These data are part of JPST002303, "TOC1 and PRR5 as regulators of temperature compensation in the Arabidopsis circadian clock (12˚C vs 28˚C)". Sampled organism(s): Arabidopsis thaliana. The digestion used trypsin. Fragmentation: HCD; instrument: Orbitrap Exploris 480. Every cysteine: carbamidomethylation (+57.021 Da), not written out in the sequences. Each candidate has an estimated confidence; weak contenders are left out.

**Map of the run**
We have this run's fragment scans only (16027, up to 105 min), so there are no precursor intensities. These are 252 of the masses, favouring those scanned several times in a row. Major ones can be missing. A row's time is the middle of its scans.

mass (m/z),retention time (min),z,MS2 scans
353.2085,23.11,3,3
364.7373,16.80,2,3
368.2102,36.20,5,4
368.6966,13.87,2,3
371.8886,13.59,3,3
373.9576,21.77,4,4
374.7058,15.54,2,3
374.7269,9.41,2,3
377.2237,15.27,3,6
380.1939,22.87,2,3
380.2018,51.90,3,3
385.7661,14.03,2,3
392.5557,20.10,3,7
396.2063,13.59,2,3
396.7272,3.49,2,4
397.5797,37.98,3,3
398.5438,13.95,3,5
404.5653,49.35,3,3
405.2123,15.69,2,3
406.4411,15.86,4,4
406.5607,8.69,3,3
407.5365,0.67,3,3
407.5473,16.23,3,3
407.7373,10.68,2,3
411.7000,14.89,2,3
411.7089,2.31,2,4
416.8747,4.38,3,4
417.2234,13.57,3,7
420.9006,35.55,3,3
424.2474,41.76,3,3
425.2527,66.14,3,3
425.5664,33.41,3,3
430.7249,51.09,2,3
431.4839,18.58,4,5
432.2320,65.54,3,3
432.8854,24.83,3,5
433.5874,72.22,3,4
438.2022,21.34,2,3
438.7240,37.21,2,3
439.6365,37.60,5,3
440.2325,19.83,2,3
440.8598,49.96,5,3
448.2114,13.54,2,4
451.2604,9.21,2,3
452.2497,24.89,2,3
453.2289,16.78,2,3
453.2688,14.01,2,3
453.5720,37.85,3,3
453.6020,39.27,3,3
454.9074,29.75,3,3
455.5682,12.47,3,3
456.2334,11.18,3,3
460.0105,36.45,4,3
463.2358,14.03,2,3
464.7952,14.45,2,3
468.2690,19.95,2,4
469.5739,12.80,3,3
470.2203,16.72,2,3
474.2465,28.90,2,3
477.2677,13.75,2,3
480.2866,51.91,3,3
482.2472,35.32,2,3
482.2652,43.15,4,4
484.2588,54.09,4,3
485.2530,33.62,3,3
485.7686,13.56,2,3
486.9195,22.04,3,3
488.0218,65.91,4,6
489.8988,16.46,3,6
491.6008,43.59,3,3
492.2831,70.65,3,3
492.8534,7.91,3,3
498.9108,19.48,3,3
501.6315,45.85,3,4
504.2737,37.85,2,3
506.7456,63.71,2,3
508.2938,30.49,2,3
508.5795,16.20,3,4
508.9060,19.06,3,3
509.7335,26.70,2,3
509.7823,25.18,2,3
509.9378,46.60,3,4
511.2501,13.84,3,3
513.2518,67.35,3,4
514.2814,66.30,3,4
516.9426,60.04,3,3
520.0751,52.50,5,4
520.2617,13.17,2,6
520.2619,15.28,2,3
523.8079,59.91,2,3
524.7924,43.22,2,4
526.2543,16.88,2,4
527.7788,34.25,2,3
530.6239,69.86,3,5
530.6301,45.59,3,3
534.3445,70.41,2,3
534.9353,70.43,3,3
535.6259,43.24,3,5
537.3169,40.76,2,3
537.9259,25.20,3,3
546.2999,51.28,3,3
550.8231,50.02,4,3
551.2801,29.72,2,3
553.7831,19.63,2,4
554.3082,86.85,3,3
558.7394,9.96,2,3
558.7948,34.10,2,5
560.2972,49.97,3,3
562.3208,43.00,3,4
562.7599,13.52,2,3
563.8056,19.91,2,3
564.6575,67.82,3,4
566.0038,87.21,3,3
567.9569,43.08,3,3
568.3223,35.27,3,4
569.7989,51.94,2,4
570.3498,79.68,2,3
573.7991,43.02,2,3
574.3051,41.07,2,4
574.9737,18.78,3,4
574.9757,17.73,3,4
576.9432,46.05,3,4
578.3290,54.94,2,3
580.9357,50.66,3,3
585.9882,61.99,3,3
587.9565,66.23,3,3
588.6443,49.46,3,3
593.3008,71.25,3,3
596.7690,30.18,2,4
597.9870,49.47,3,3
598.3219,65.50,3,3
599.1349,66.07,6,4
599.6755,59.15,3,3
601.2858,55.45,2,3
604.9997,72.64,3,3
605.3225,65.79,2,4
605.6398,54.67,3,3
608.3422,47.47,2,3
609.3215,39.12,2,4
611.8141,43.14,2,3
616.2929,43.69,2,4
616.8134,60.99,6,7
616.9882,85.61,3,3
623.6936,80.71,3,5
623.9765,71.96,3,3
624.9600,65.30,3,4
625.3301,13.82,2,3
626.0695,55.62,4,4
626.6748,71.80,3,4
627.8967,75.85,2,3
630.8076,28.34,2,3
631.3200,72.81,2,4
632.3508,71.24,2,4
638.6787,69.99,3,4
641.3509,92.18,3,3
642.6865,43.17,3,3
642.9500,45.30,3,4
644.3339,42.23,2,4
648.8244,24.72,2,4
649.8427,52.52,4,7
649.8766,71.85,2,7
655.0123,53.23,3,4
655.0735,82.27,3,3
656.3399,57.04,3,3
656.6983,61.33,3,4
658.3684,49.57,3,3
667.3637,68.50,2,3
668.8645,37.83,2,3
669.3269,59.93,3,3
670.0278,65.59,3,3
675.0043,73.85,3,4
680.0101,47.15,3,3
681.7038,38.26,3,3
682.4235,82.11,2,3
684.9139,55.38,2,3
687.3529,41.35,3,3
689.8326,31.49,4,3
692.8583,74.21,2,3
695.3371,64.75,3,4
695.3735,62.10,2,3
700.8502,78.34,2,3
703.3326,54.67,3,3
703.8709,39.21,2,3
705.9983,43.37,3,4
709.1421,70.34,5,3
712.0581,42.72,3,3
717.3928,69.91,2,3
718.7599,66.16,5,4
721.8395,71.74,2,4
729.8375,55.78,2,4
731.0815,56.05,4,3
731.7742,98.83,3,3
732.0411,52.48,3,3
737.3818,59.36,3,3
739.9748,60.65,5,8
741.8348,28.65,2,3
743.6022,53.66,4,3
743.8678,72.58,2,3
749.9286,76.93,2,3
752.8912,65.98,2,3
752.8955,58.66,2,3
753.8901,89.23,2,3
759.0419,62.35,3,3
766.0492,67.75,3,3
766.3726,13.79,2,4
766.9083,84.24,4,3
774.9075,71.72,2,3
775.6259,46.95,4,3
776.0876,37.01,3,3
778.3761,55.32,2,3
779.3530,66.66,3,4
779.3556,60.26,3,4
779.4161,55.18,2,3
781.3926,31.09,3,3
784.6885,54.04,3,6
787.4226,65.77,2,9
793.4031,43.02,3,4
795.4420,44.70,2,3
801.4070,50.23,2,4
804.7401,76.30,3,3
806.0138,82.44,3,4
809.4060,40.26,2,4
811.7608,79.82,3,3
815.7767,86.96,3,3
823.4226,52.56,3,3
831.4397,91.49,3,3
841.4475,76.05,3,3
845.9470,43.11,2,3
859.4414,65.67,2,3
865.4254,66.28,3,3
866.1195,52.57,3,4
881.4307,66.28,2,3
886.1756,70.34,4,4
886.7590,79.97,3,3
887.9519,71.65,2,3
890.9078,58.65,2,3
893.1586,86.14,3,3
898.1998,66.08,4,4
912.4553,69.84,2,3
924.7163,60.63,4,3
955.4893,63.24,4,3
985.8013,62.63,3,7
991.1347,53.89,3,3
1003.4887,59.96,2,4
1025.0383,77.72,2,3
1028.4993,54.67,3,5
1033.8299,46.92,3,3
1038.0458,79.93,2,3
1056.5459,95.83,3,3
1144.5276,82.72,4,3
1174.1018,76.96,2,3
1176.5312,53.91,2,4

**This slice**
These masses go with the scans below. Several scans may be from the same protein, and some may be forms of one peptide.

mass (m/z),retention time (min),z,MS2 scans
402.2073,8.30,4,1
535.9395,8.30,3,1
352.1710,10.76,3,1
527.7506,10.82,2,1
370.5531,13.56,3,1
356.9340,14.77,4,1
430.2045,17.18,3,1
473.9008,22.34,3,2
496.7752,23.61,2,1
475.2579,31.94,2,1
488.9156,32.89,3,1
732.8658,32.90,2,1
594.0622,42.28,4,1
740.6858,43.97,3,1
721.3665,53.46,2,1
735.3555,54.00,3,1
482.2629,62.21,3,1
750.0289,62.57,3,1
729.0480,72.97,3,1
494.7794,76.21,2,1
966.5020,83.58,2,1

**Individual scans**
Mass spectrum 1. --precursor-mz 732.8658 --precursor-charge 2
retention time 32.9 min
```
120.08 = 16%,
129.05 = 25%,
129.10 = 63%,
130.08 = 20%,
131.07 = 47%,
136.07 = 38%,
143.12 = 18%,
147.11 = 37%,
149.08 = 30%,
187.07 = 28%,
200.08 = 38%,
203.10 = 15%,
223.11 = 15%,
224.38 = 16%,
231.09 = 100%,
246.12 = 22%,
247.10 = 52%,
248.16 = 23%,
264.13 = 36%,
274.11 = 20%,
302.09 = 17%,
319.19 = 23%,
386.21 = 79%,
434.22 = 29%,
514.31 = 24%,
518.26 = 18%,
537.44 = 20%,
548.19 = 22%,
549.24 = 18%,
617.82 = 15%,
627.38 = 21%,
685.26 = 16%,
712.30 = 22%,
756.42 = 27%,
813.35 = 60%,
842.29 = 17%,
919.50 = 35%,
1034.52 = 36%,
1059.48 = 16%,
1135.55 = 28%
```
Candidate peptides:
  TEVTDYELKPGGR (90%)
Peaks accounted for: 136.07: immonium Y; 203.10: a2; 231.09: b2; 386.21: y4; 514.31: y5; 617.82: y11++; 627.38: y6; 756.42: y7; 919.50: y8; 1034.52: y9; 1135.55: y10

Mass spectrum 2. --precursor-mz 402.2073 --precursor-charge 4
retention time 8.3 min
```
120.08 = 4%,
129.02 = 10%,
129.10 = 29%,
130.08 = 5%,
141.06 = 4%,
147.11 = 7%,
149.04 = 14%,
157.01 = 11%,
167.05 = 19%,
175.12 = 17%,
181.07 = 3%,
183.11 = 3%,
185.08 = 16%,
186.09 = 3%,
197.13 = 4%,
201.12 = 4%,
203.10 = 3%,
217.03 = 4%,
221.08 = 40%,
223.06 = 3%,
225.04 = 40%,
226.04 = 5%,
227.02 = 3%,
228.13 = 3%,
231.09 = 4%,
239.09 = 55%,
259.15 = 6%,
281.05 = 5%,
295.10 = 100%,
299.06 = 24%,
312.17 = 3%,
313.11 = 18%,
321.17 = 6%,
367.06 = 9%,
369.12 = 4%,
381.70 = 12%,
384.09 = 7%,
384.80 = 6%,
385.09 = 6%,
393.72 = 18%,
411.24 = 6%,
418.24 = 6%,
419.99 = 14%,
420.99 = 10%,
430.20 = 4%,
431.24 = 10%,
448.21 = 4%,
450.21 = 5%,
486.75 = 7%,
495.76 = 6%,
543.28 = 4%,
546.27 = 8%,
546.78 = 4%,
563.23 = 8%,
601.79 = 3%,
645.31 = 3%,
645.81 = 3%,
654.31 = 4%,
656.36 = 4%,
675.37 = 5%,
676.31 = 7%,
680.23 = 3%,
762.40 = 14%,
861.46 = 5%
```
Candidate peptides:
  IGGASETEVSEKKDR (90%)
Peaks accounted for: 175.12: y1; 228.13: b3; 381.70: y6++; 418.24: y3; 431.24: y7++; 486.75: y8-H2O++; 495.76: y8++; 601.79: y10-H2O++; 645.31: y11-H2O++; 645.81: y11-H2O++ M+1; 654.31: y11++; 675.37: y5; 762.40: y6; 861.46: y7

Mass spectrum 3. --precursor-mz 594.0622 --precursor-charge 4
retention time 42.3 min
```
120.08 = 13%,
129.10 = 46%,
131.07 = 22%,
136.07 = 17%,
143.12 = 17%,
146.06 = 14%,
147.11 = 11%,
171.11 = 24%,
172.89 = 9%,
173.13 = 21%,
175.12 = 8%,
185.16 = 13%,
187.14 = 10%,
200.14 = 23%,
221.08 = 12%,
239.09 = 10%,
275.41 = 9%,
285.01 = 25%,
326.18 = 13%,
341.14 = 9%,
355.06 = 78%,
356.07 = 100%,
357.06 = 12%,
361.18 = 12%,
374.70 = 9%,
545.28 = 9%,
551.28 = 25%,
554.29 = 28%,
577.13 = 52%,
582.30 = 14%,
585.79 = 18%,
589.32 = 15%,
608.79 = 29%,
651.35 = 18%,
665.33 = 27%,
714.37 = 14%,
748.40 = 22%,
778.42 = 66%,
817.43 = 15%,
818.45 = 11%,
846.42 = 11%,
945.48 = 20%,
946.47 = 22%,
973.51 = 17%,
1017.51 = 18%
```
Candidate peptides:
  VTVSKDDTVVLDGAGDKQAIGER (90%)
Peaks accounted for: 173.13: a2; 175.12: y1; 361.18: y3; 551.28: y11++; 608.79: y12++; 665.33: y13++; 846.42: b8; 945.48: b9; 973.51: y9

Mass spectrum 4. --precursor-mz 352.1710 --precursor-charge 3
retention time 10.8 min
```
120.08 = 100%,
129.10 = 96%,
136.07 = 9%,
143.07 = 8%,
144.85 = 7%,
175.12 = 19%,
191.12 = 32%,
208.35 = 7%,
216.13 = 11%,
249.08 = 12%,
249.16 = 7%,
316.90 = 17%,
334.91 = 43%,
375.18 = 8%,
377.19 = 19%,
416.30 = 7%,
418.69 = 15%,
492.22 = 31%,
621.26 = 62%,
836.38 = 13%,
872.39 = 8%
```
Candidate peptides:
  AFSKEDMAR (99%)
Peaks accounted for: 120.08: immonium F; 175.12: y1; 191.12: a2; 216.13: int(SK); 375.18: y6++; 377.19: y3; 418.69: y7++; 492.22: y4; 621.26: y5; 836.38: y7

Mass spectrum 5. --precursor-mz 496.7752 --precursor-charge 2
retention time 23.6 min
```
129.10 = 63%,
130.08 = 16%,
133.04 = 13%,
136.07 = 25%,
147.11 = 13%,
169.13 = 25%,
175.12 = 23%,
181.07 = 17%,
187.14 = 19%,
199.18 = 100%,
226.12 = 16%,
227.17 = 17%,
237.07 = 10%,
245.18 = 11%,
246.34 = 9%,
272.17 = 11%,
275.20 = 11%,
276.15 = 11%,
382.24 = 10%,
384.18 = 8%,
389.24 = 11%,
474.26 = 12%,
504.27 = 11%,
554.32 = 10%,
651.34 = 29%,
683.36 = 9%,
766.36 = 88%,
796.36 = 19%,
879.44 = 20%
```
Candidate peptides:
  LIDFDNKK (99%)
Peaks accounted for: 129.10: y1-H2O; 130.08: y1-NH3; 147.11: y1; 199.18: a2; 227.17: b2; 275.20: y2; 389.24: y3; 504.27: y4; 651.34: y5; 766.36: y6; 879.44: y7

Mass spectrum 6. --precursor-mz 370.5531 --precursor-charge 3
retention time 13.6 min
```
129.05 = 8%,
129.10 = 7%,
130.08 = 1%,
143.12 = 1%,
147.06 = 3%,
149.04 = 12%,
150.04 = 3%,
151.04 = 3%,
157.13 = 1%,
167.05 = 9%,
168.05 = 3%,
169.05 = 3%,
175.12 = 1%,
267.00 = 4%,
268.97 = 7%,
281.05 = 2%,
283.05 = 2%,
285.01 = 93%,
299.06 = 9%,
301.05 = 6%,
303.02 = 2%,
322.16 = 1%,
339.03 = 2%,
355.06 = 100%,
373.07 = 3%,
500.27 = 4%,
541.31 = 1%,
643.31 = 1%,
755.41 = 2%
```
Candidate peptides:
  LAAVDVTHRK (60%)
  other (40%)
Peaks accounted for: 129.10: y1-H2O; 130.08: y1-NH3; 157.13: a2; 541.31: y4; 755.41: y6

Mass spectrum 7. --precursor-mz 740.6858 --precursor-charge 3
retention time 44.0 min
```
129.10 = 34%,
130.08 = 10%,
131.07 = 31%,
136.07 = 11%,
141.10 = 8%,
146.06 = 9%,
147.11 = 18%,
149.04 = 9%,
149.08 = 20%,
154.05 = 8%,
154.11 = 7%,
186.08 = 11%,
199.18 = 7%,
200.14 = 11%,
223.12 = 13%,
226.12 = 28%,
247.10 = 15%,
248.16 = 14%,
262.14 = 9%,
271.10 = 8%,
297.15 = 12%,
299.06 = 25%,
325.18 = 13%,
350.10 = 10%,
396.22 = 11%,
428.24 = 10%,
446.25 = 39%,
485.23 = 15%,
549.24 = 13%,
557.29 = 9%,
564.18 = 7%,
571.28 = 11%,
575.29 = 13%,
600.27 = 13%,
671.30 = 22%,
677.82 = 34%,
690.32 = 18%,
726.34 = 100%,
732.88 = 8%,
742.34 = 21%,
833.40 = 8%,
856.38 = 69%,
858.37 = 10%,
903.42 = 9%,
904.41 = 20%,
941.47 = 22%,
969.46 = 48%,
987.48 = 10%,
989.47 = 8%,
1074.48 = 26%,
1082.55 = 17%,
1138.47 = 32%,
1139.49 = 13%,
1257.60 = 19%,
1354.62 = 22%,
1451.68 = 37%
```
Candidate peptides:
  RQEGEAANLISM[Oxidation]DVDEPTTK (99%)
Peaks accounted for: 129.10: y1-H2O; 130.08: y1-NH3; 147.11: y1; 248.16: y2; 350.10: int(SM[Oxidation]D); 428.24: y4-H2O; 446.25: y4; 485.23: b9++; 557.29: y5-H2O; 575.29: y5; 600.27: b5; 671.30: b6; 690.32: y6; 742.34: b7; 856.38: b8; 904.41: y8; 941.47: a9; 969.46: b9; 1074.48: y10-CH4SO; 1082.55: b10; 1138.47: y10

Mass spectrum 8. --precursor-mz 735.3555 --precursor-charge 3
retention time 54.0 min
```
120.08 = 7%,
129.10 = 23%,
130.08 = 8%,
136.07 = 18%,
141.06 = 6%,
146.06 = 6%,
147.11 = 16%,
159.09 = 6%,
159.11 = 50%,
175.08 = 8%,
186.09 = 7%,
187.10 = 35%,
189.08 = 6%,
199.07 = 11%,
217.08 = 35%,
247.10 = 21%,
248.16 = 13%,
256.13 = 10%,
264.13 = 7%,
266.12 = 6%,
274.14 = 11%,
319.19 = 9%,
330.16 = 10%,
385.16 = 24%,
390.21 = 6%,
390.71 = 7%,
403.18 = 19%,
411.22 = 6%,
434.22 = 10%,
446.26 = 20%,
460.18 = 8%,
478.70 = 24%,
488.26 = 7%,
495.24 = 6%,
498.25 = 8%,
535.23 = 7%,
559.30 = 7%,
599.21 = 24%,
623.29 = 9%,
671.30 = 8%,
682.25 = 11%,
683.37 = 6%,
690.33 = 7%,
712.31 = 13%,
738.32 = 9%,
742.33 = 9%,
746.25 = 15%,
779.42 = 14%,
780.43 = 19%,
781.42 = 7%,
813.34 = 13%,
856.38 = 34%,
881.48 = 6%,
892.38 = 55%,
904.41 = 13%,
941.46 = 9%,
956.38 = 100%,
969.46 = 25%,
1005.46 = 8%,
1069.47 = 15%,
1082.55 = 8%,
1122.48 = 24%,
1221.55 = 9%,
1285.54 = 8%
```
Against scan 7, the neutral mass is about 15.99 Da lighter. Shared peaks include scan 7's b8, b9, b10, y1, y2, y4, y6 and y8. Shifted by that mass: that scan's y10 to 1122.48.
Candidate peptides:
  RQEGEAANLISMDVDEPTTK (90%)
Peaks accounted for: 129.10: y1-H2O; 130.08: y1-NH3; 147.11: y1; 248.16: y2; 446.26: y4; 671.30: b6; 690.33: y6; 742.33: b7; 856.38: b8; 904.41: y8; 941.46: a9; 969.46: b9; 1082.55: b10; 1122.48: y10

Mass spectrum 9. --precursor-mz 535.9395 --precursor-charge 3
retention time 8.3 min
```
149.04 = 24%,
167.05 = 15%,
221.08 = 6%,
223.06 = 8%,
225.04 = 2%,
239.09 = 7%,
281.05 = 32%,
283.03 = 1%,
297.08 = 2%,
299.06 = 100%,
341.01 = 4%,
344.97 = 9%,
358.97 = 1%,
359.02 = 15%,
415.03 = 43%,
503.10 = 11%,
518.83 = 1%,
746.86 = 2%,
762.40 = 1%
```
Candidate peptides:
  IGGASETEVSEKKDR (60%)
  other (40%)
Peaks accounted for: 746.86: y14++; 762.40: y6

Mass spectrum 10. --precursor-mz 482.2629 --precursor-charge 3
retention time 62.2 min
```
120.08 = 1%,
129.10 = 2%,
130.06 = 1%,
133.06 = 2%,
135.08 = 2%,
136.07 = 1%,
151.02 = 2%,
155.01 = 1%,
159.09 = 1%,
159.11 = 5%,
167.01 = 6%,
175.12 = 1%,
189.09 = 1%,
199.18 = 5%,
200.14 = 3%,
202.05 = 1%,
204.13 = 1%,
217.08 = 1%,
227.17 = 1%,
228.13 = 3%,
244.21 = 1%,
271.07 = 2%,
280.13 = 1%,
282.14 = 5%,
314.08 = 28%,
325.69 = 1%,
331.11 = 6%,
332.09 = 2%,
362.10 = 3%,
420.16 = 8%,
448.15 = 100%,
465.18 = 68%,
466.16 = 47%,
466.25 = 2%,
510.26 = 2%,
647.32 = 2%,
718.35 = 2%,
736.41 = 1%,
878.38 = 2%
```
Candidate peptides:
  LLLNLCAHSFTR (90%)
Peaks accounted for: 120.08: immonium F; 175.12: y1; 199.18: a2; 227.17: b2; 510.26: y4; 647.32: y5; 718.35: y6; 878.38: y7

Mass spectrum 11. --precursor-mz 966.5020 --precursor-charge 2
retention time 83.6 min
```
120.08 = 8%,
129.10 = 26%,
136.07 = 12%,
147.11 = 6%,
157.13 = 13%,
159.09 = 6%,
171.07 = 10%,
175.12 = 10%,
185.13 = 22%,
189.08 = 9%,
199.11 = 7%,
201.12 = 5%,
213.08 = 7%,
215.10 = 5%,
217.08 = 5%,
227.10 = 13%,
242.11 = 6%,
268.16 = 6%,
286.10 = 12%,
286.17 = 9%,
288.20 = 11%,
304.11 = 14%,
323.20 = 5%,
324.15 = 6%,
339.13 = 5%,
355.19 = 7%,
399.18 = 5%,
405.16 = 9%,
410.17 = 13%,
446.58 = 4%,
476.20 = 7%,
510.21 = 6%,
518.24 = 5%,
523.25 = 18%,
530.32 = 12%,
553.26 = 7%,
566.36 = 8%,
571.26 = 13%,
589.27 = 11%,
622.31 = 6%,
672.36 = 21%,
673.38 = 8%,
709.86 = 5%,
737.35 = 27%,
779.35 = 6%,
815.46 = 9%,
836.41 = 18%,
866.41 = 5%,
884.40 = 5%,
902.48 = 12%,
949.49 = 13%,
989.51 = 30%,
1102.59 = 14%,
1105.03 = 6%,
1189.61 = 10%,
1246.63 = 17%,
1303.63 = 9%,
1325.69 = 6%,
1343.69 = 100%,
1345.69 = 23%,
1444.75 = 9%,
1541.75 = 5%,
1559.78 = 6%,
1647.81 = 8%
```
Candidate peptides:
  ALTSDTPGSLSSGLDELLR (99%)
Peaks accounted for: 157.13: a2; 171.07: int(TS-H2O); 175.12: y1; 185.13: b2; 189.08: int(TS); 199.11: int(TP); 201.12: int(SL); 217.08: int(DT); 242.11: int(PGS); 268.16: b3-H2O; 286.10: int(TSD-H2O); 286.17: b3; 288.20: y2; 304.11: int(TSD); 355.19: b4-H2O; 405.16: int(TSDT); 530.32: y4; 571.26: b6-H2O; 589.27: b6; 672.36: y13++; 815.46: y7; 902.48: y8; 989.51: y9; 1102.59: y10; 1189.61: y11; 1246.63: y12; 1325.69: y13-H2O; 1343.69: y13; 1444.75: y14; 1541.75: y15-H2O; 1559.78: y15

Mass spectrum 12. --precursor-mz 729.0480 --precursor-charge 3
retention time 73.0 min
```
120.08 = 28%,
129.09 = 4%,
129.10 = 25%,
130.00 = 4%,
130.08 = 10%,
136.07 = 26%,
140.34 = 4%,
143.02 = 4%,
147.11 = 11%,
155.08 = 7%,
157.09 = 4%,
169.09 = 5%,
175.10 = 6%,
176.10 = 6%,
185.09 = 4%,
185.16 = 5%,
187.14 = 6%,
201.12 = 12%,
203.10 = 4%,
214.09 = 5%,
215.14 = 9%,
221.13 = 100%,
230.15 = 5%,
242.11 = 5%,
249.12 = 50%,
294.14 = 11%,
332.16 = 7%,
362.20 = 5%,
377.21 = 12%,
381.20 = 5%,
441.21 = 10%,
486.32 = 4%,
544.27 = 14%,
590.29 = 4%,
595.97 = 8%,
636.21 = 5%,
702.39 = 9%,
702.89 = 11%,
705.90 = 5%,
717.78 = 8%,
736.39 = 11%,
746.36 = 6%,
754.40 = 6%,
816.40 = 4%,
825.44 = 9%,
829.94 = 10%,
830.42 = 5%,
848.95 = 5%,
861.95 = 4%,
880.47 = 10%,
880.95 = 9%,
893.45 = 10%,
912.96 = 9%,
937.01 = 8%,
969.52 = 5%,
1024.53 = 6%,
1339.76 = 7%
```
Candidate peptides:
  TFLTTM[Oxidation]APVISRDPVVFM[Oxidation]K (90%)
Peaks accounted for: 120.08: immonium F; 129.10: y1-H2O; 130.08: y1-NH3; 147.11: y1; 169.09: int(AP); 175.10: int(TT-CO); 185.09: int(TT-H2O); 187.14: int(LT-CO); 201.12: int(IS); 203.10: int(TT); 215.14: int(LT); 221.13: a2; 230.15: y2-CH4SO; 249.12: b2; 294.14: y2; 362.20: b3; 377.21: y3-CH4SO; 441.21: y3; 590.29: int(PVVFM[Oxidation]); 702.39: y12++; 702.89: y12++ M+1; 736.39: y6; 829.94: y15-CH4SO++; 861.95: y15++; 1339.76: y12-CH4SO

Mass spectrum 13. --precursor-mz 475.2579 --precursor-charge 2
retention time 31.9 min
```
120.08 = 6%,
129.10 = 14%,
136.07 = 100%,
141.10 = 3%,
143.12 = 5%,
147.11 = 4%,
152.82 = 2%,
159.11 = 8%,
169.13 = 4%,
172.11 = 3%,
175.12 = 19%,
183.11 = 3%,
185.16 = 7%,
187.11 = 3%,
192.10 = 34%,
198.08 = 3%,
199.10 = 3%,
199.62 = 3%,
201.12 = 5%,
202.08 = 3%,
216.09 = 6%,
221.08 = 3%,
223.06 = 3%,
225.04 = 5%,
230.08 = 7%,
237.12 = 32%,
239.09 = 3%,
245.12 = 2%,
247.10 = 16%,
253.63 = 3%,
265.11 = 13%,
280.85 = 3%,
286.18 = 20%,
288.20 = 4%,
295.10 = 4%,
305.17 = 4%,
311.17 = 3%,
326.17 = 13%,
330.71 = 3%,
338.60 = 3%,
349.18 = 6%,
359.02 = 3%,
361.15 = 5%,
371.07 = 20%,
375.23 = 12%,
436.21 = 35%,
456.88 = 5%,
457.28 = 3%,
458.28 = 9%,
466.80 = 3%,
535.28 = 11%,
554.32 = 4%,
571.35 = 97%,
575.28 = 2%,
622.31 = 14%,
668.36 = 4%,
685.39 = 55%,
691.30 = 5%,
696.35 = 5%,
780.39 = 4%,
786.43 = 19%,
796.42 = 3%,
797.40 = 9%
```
Candidate peptides:
  YTNPVSIR (99%)
Peaks accounted for: 136.07: immonium Y; 159.11: int(VS-CO); 175.12: y1; 187.11: int(VS); 198.08: int(TN-H2O); 201.12: int(SI); 216.09: int(TN); 237.12: a2; 247.10: b2-H2O; 265.11: b2; 286.18: y5++; 288.20: y2; 311.17: int(NPV); 361.15: b3-H2O; 375.23: y3; 554.32: y5-NH3; 571.35: y5; 575.28: b5; 668.36: y6-NH3; 685.39: y6; 786.43: y7
Probable co-eluting peptide: APSTYGGGLSVSSSR [z=3] - 349.18: y3; 436.21: y4; 535.28: y5; 622.31: y6; 691.30: b8

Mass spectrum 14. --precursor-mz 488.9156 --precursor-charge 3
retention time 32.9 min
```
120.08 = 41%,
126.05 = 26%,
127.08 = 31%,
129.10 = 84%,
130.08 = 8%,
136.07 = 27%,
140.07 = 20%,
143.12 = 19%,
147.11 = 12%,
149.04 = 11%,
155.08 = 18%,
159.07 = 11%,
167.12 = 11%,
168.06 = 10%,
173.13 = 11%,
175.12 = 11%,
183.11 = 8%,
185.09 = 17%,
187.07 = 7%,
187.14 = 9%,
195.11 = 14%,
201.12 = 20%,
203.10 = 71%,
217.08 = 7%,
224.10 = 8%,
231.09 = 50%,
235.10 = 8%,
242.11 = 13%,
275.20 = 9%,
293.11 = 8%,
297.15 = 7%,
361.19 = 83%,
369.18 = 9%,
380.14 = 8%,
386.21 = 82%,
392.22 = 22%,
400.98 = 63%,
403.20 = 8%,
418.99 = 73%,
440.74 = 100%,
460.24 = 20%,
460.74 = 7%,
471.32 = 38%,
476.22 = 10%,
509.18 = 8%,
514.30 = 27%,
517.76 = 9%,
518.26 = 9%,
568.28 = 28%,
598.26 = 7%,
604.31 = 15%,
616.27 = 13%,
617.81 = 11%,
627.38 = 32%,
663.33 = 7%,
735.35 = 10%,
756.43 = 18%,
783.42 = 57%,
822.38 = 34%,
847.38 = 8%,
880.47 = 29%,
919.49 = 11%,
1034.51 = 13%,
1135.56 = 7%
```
Same neutral mass as scan 1, in a different charge state and at about the same time. Shared peaks include scan 1's y4, y5, y6, y7, y8, y9, y10 and y11++.
Candidate peptides:
  TEVTDYELKPGGR (99%)
Peaks accounted for: 136.07: immonium Y; 175.12: y1; 203.10: a2; 231.09: b2; 369.18: y4-NH3; 380.14: int(TDY); 386.21: y4; 460.24: y8++; 509.18: int(TDYE); 514.30: y5; 517.76: y9++; 518.26: y9++ M+1; 568.28: y10++; 617.81: y11++; 627.38: y6; 756.43: y7; 919.49: y8; 1034.51: y9; 1135.56: y10

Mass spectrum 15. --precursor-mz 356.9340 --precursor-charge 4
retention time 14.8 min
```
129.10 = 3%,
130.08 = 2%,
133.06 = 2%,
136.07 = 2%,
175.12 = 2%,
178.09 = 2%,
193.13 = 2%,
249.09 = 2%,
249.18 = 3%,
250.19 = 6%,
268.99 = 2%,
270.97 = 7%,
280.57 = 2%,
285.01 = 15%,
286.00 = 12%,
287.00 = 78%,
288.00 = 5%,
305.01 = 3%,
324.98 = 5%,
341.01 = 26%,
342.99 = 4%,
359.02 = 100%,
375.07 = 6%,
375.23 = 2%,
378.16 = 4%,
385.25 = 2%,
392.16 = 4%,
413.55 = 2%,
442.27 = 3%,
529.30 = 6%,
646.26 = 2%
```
Candidate peptides:
  HQHDQHISGPLR (90%)
Peaks accounted for: 175.12: y1; 193.13: y3++; 249.09: b2-NH3; 385.25: y3; 392.16: b6++; 442.27: y4; 529.30: y5; 646.26: b5

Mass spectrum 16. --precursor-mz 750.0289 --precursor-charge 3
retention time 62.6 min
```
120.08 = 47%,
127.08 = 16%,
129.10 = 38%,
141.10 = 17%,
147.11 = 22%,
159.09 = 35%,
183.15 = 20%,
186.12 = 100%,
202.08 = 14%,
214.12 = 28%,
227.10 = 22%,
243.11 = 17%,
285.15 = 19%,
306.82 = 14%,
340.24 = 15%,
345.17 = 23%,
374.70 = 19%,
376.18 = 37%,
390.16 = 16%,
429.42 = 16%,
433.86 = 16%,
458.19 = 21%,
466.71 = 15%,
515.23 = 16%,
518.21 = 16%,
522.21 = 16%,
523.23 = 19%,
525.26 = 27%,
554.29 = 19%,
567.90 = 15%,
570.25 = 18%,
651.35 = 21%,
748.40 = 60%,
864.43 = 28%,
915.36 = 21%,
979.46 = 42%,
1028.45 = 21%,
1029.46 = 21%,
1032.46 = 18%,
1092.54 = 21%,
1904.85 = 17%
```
Candidate peptides:
  LPSAHTCFNQLDLPEYQSK (90%)
Peaks accounted for: 120.08: immonium F; 129.10: y1-H2O; 147.11: y1; 183.15: a2; 345.17: y3-NH3; 376.18: y6++; 390.16: int(PEY); 518.21: int(PEYQ); 525.26: y4; 864.43: y7; 979.46: y8; 1028.45: b9; 1029.46: b9 M+1; 1092.54: y9

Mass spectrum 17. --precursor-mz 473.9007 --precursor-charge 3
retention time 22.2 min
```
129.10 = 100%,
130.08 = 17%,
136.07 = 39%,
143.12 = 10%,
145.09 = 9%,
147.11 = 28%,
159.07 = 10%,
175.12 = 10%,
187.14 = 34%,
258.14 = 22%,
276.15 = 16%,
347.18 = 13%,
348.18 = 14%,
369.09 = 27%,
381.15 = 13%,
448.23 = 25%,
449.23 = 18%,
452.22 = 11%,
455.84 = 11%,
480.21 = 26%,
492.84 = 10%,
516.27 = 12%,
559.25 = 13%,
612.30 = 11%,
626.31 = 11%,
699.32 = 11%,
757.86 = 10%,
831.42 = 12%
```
Candidate peptides:
  GHDAVIQSYTGSGK (99%)
Peaks accounted for: 129.10: y1-H2O; 130.08: y1-NH3; 136.07: immonium Y; 147.11: y1; 348.18: y4; 381.15: b4; 449.23: y5; 452.22: a5; 480.21: b5; 612.30: y6; 699.32: y7

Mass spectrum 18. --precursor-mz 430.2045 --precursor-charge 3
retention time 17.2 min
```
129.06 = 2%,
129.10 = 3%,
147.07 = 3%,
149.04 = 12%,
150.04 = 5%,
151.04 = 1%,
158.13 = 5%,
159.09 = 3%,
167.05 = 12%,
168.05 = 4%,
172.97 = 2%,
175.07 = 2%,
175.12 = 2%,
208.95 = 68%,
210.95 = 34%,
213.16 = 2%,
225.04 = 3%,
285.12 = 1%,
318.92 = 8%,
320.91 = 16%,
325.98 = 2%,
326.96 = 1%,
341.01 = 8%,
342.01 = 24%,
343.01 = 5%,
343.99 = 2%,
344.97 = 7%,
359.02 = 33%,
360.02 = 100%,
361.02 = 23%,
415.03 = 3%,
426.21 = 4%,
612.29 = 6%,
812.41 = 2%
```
Candidate peptides:
  SSSSQSIWGGHR (90%)
Peaks accounted for: 147.07: a2; 159.09: immonium W; 175.07: b2; 175.12: y1; 612.29: y5; 812.41: y7

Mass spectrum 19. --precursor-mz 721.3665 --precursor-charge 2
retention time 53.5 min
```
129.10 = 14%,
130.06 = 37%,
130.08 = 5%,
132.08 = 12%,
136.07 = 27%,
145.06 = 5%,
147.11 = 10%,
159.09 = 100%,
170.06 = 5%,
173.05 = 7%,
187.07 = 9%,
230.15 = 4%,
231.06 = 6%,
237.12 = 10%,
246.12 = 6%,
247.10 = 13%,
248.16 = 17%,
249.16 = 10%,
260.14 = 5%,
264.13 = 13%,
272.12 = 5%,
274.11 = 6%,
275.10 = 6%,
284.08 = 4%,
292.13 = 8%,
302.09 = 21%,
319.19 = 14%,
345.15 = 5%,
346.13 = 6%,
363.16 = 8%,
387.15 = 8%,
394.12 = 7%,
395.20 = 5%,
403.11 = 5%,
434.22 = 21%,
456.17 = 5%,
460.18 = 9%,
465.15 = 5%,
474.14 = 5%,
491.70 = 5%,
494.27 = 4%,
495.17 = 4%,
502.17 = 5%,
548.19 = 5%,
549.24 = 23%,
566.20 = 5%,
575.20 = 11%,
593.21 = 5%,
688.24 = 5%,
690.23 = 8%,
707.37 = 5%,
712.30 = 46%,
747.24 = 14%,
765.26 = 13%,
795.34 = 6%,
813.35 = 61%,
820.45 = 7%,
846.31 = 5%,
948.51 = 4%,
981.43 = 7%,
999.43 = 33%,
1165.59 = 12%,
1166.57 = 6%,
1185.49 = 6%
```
Candidate peptides:
  LYGCQLNVVYGR (90%)
Peaks accounted for: 136.07: immonium Y; 249.16: a2; 395.20: y3; 494.27: y4; 707.37: y6; 820.45: y7; 948.51: y8

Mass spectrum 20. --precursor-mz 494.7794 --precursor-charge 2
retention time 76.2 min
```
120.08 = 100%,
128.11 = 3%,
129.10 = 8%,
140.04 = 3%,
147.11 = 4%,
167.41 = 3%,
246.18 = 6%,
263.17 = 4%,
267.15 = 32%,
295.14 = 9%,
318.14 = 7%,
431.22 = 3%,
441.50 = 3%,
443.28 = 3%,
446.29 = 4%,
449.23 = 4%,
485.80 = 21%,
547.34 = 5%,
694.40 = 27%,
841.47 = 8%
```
Candidate peptides:
  FFFTSLVK (99%)
Peaks accounted for: 120.08: immonium F; 129.10: y1-H2O; 147.11: y1; 246.18: y2; 267.15: a2; 295.14: b2; 446.29: y4; 449.23: int(FTSL); 547.34: y5; 694.40: y6; 841.47: y7

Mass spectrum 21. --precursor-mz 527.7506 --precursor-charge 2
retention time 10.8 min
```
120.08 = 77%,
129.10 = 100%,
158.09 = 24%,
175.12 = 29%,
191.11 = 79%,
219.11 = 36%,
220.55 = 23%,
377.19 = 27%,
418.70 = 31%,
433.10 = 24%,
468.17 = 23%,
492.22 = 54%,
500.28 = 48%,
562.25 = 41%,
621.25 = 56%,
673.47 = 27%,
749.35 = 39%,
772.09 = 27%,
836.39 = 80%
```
Same neutral mass as scan 4, at another charge and at about the same time. The peaks in common include that scan's y1, y3, y4, y5, y7 and y7++.
Candidate peptides:
  AFSKEDMAR (99%)
Peaks accounted for: 120.08: immonium F; 158.09: y1-NH3; 175.12: y1; 191.11: a2; 219.11: b2; 377.19: y3; 418.70: y7++; 492.22: y4; 621.25: y5; 749.35: y6; 836.39: y7

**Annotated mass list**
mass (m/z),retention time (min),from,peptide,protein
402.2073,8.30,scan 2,IGGASETEVSEKKDR,At2g33210
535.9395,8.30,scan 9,IGGASETEVSEKKDR (uncertain),"At2g33210, if the peptide is right"
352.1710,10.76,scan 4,AFSKEDMAR,UPL2 (or a close relative)
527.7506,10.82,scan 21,AFSKEDMAR,UPL2 (or a close relative)
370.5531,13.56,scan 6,LAAVDVTHRK (uncertain),"UPL2, if the peptide is right"
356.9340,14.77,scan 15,HQHDQHISGPLR,UPL2 (or a close relative)
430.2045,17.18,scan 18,SSSSQSIWGGHR,UPL2
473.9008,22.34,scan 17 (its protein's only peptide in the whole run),GHDAVIQSYTGSGK,RH47 (rests on one peptide)
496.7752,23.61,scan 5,LIDFDNKK,UPL2 (or a close relative)
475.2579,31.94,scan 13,YTNPVSIR,UPL2 (or a close relative)
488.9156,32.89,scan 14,TEVTDYELKPGGR,UPL2 (or a close relative)
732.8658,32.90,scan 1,TEVTDYELKPGGR,UPL2 (or a close relative)
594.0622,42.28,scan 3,VTVSKDDTVVLDGAGDKQAIGER,At2g33210
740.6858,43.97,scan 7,RQEGEAANLISM[Oxidation]DVDEPTTK,UPL2
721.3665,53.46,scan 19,LYGCQLNVVYGR,UPL2
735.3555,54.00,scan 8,RQEGEAANLISMDVDEPTTK,UPL2
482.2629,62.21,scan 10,LLLNLCAHSFTR,UPL2 (or a close relative)
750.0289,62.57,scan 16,LPSAHTCFNQLDLPEYQSK,UPL2 (or a close relative)
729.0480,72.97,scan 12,TFLTTM[Oxidation]APVISRDPVVFM[Oxidation]K,UPL2 (or a close relative)
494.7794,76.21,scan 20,FFFTSLVK,UPL2
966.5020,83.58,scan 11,ALTSDTPGSLSSGLDELLR,UPL2

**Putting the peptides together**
- Scans 1, 4, 5, 7, 8, 10, 11, 12, 13, 14, 15, 16, 18, 19, 20 and 21: 13 peptides of E3 ubiquitin-protein ligase UPL2 (UPL2, Q8H0T4). These scans cover residues 626-644, 920-939, 1015-1022, 1656-1674, 1759-1778, 2799-2810, 2840-2851, 3270-3277, 3286-3297, 3466-3478, 3571-3579 and 3619-3637 of its 3658 residues. 8 of the peptides could also come from a close relative. Scan 6 may belong here too.
- Scans 2 and 3: 2 peptides of Chaperonin CPN60-like 1, mitochondrial (At2g33210, Q8L7B5). These scans cover residues 354-376 and 412-426 of its 585 residues. Scan 9 may belong here too.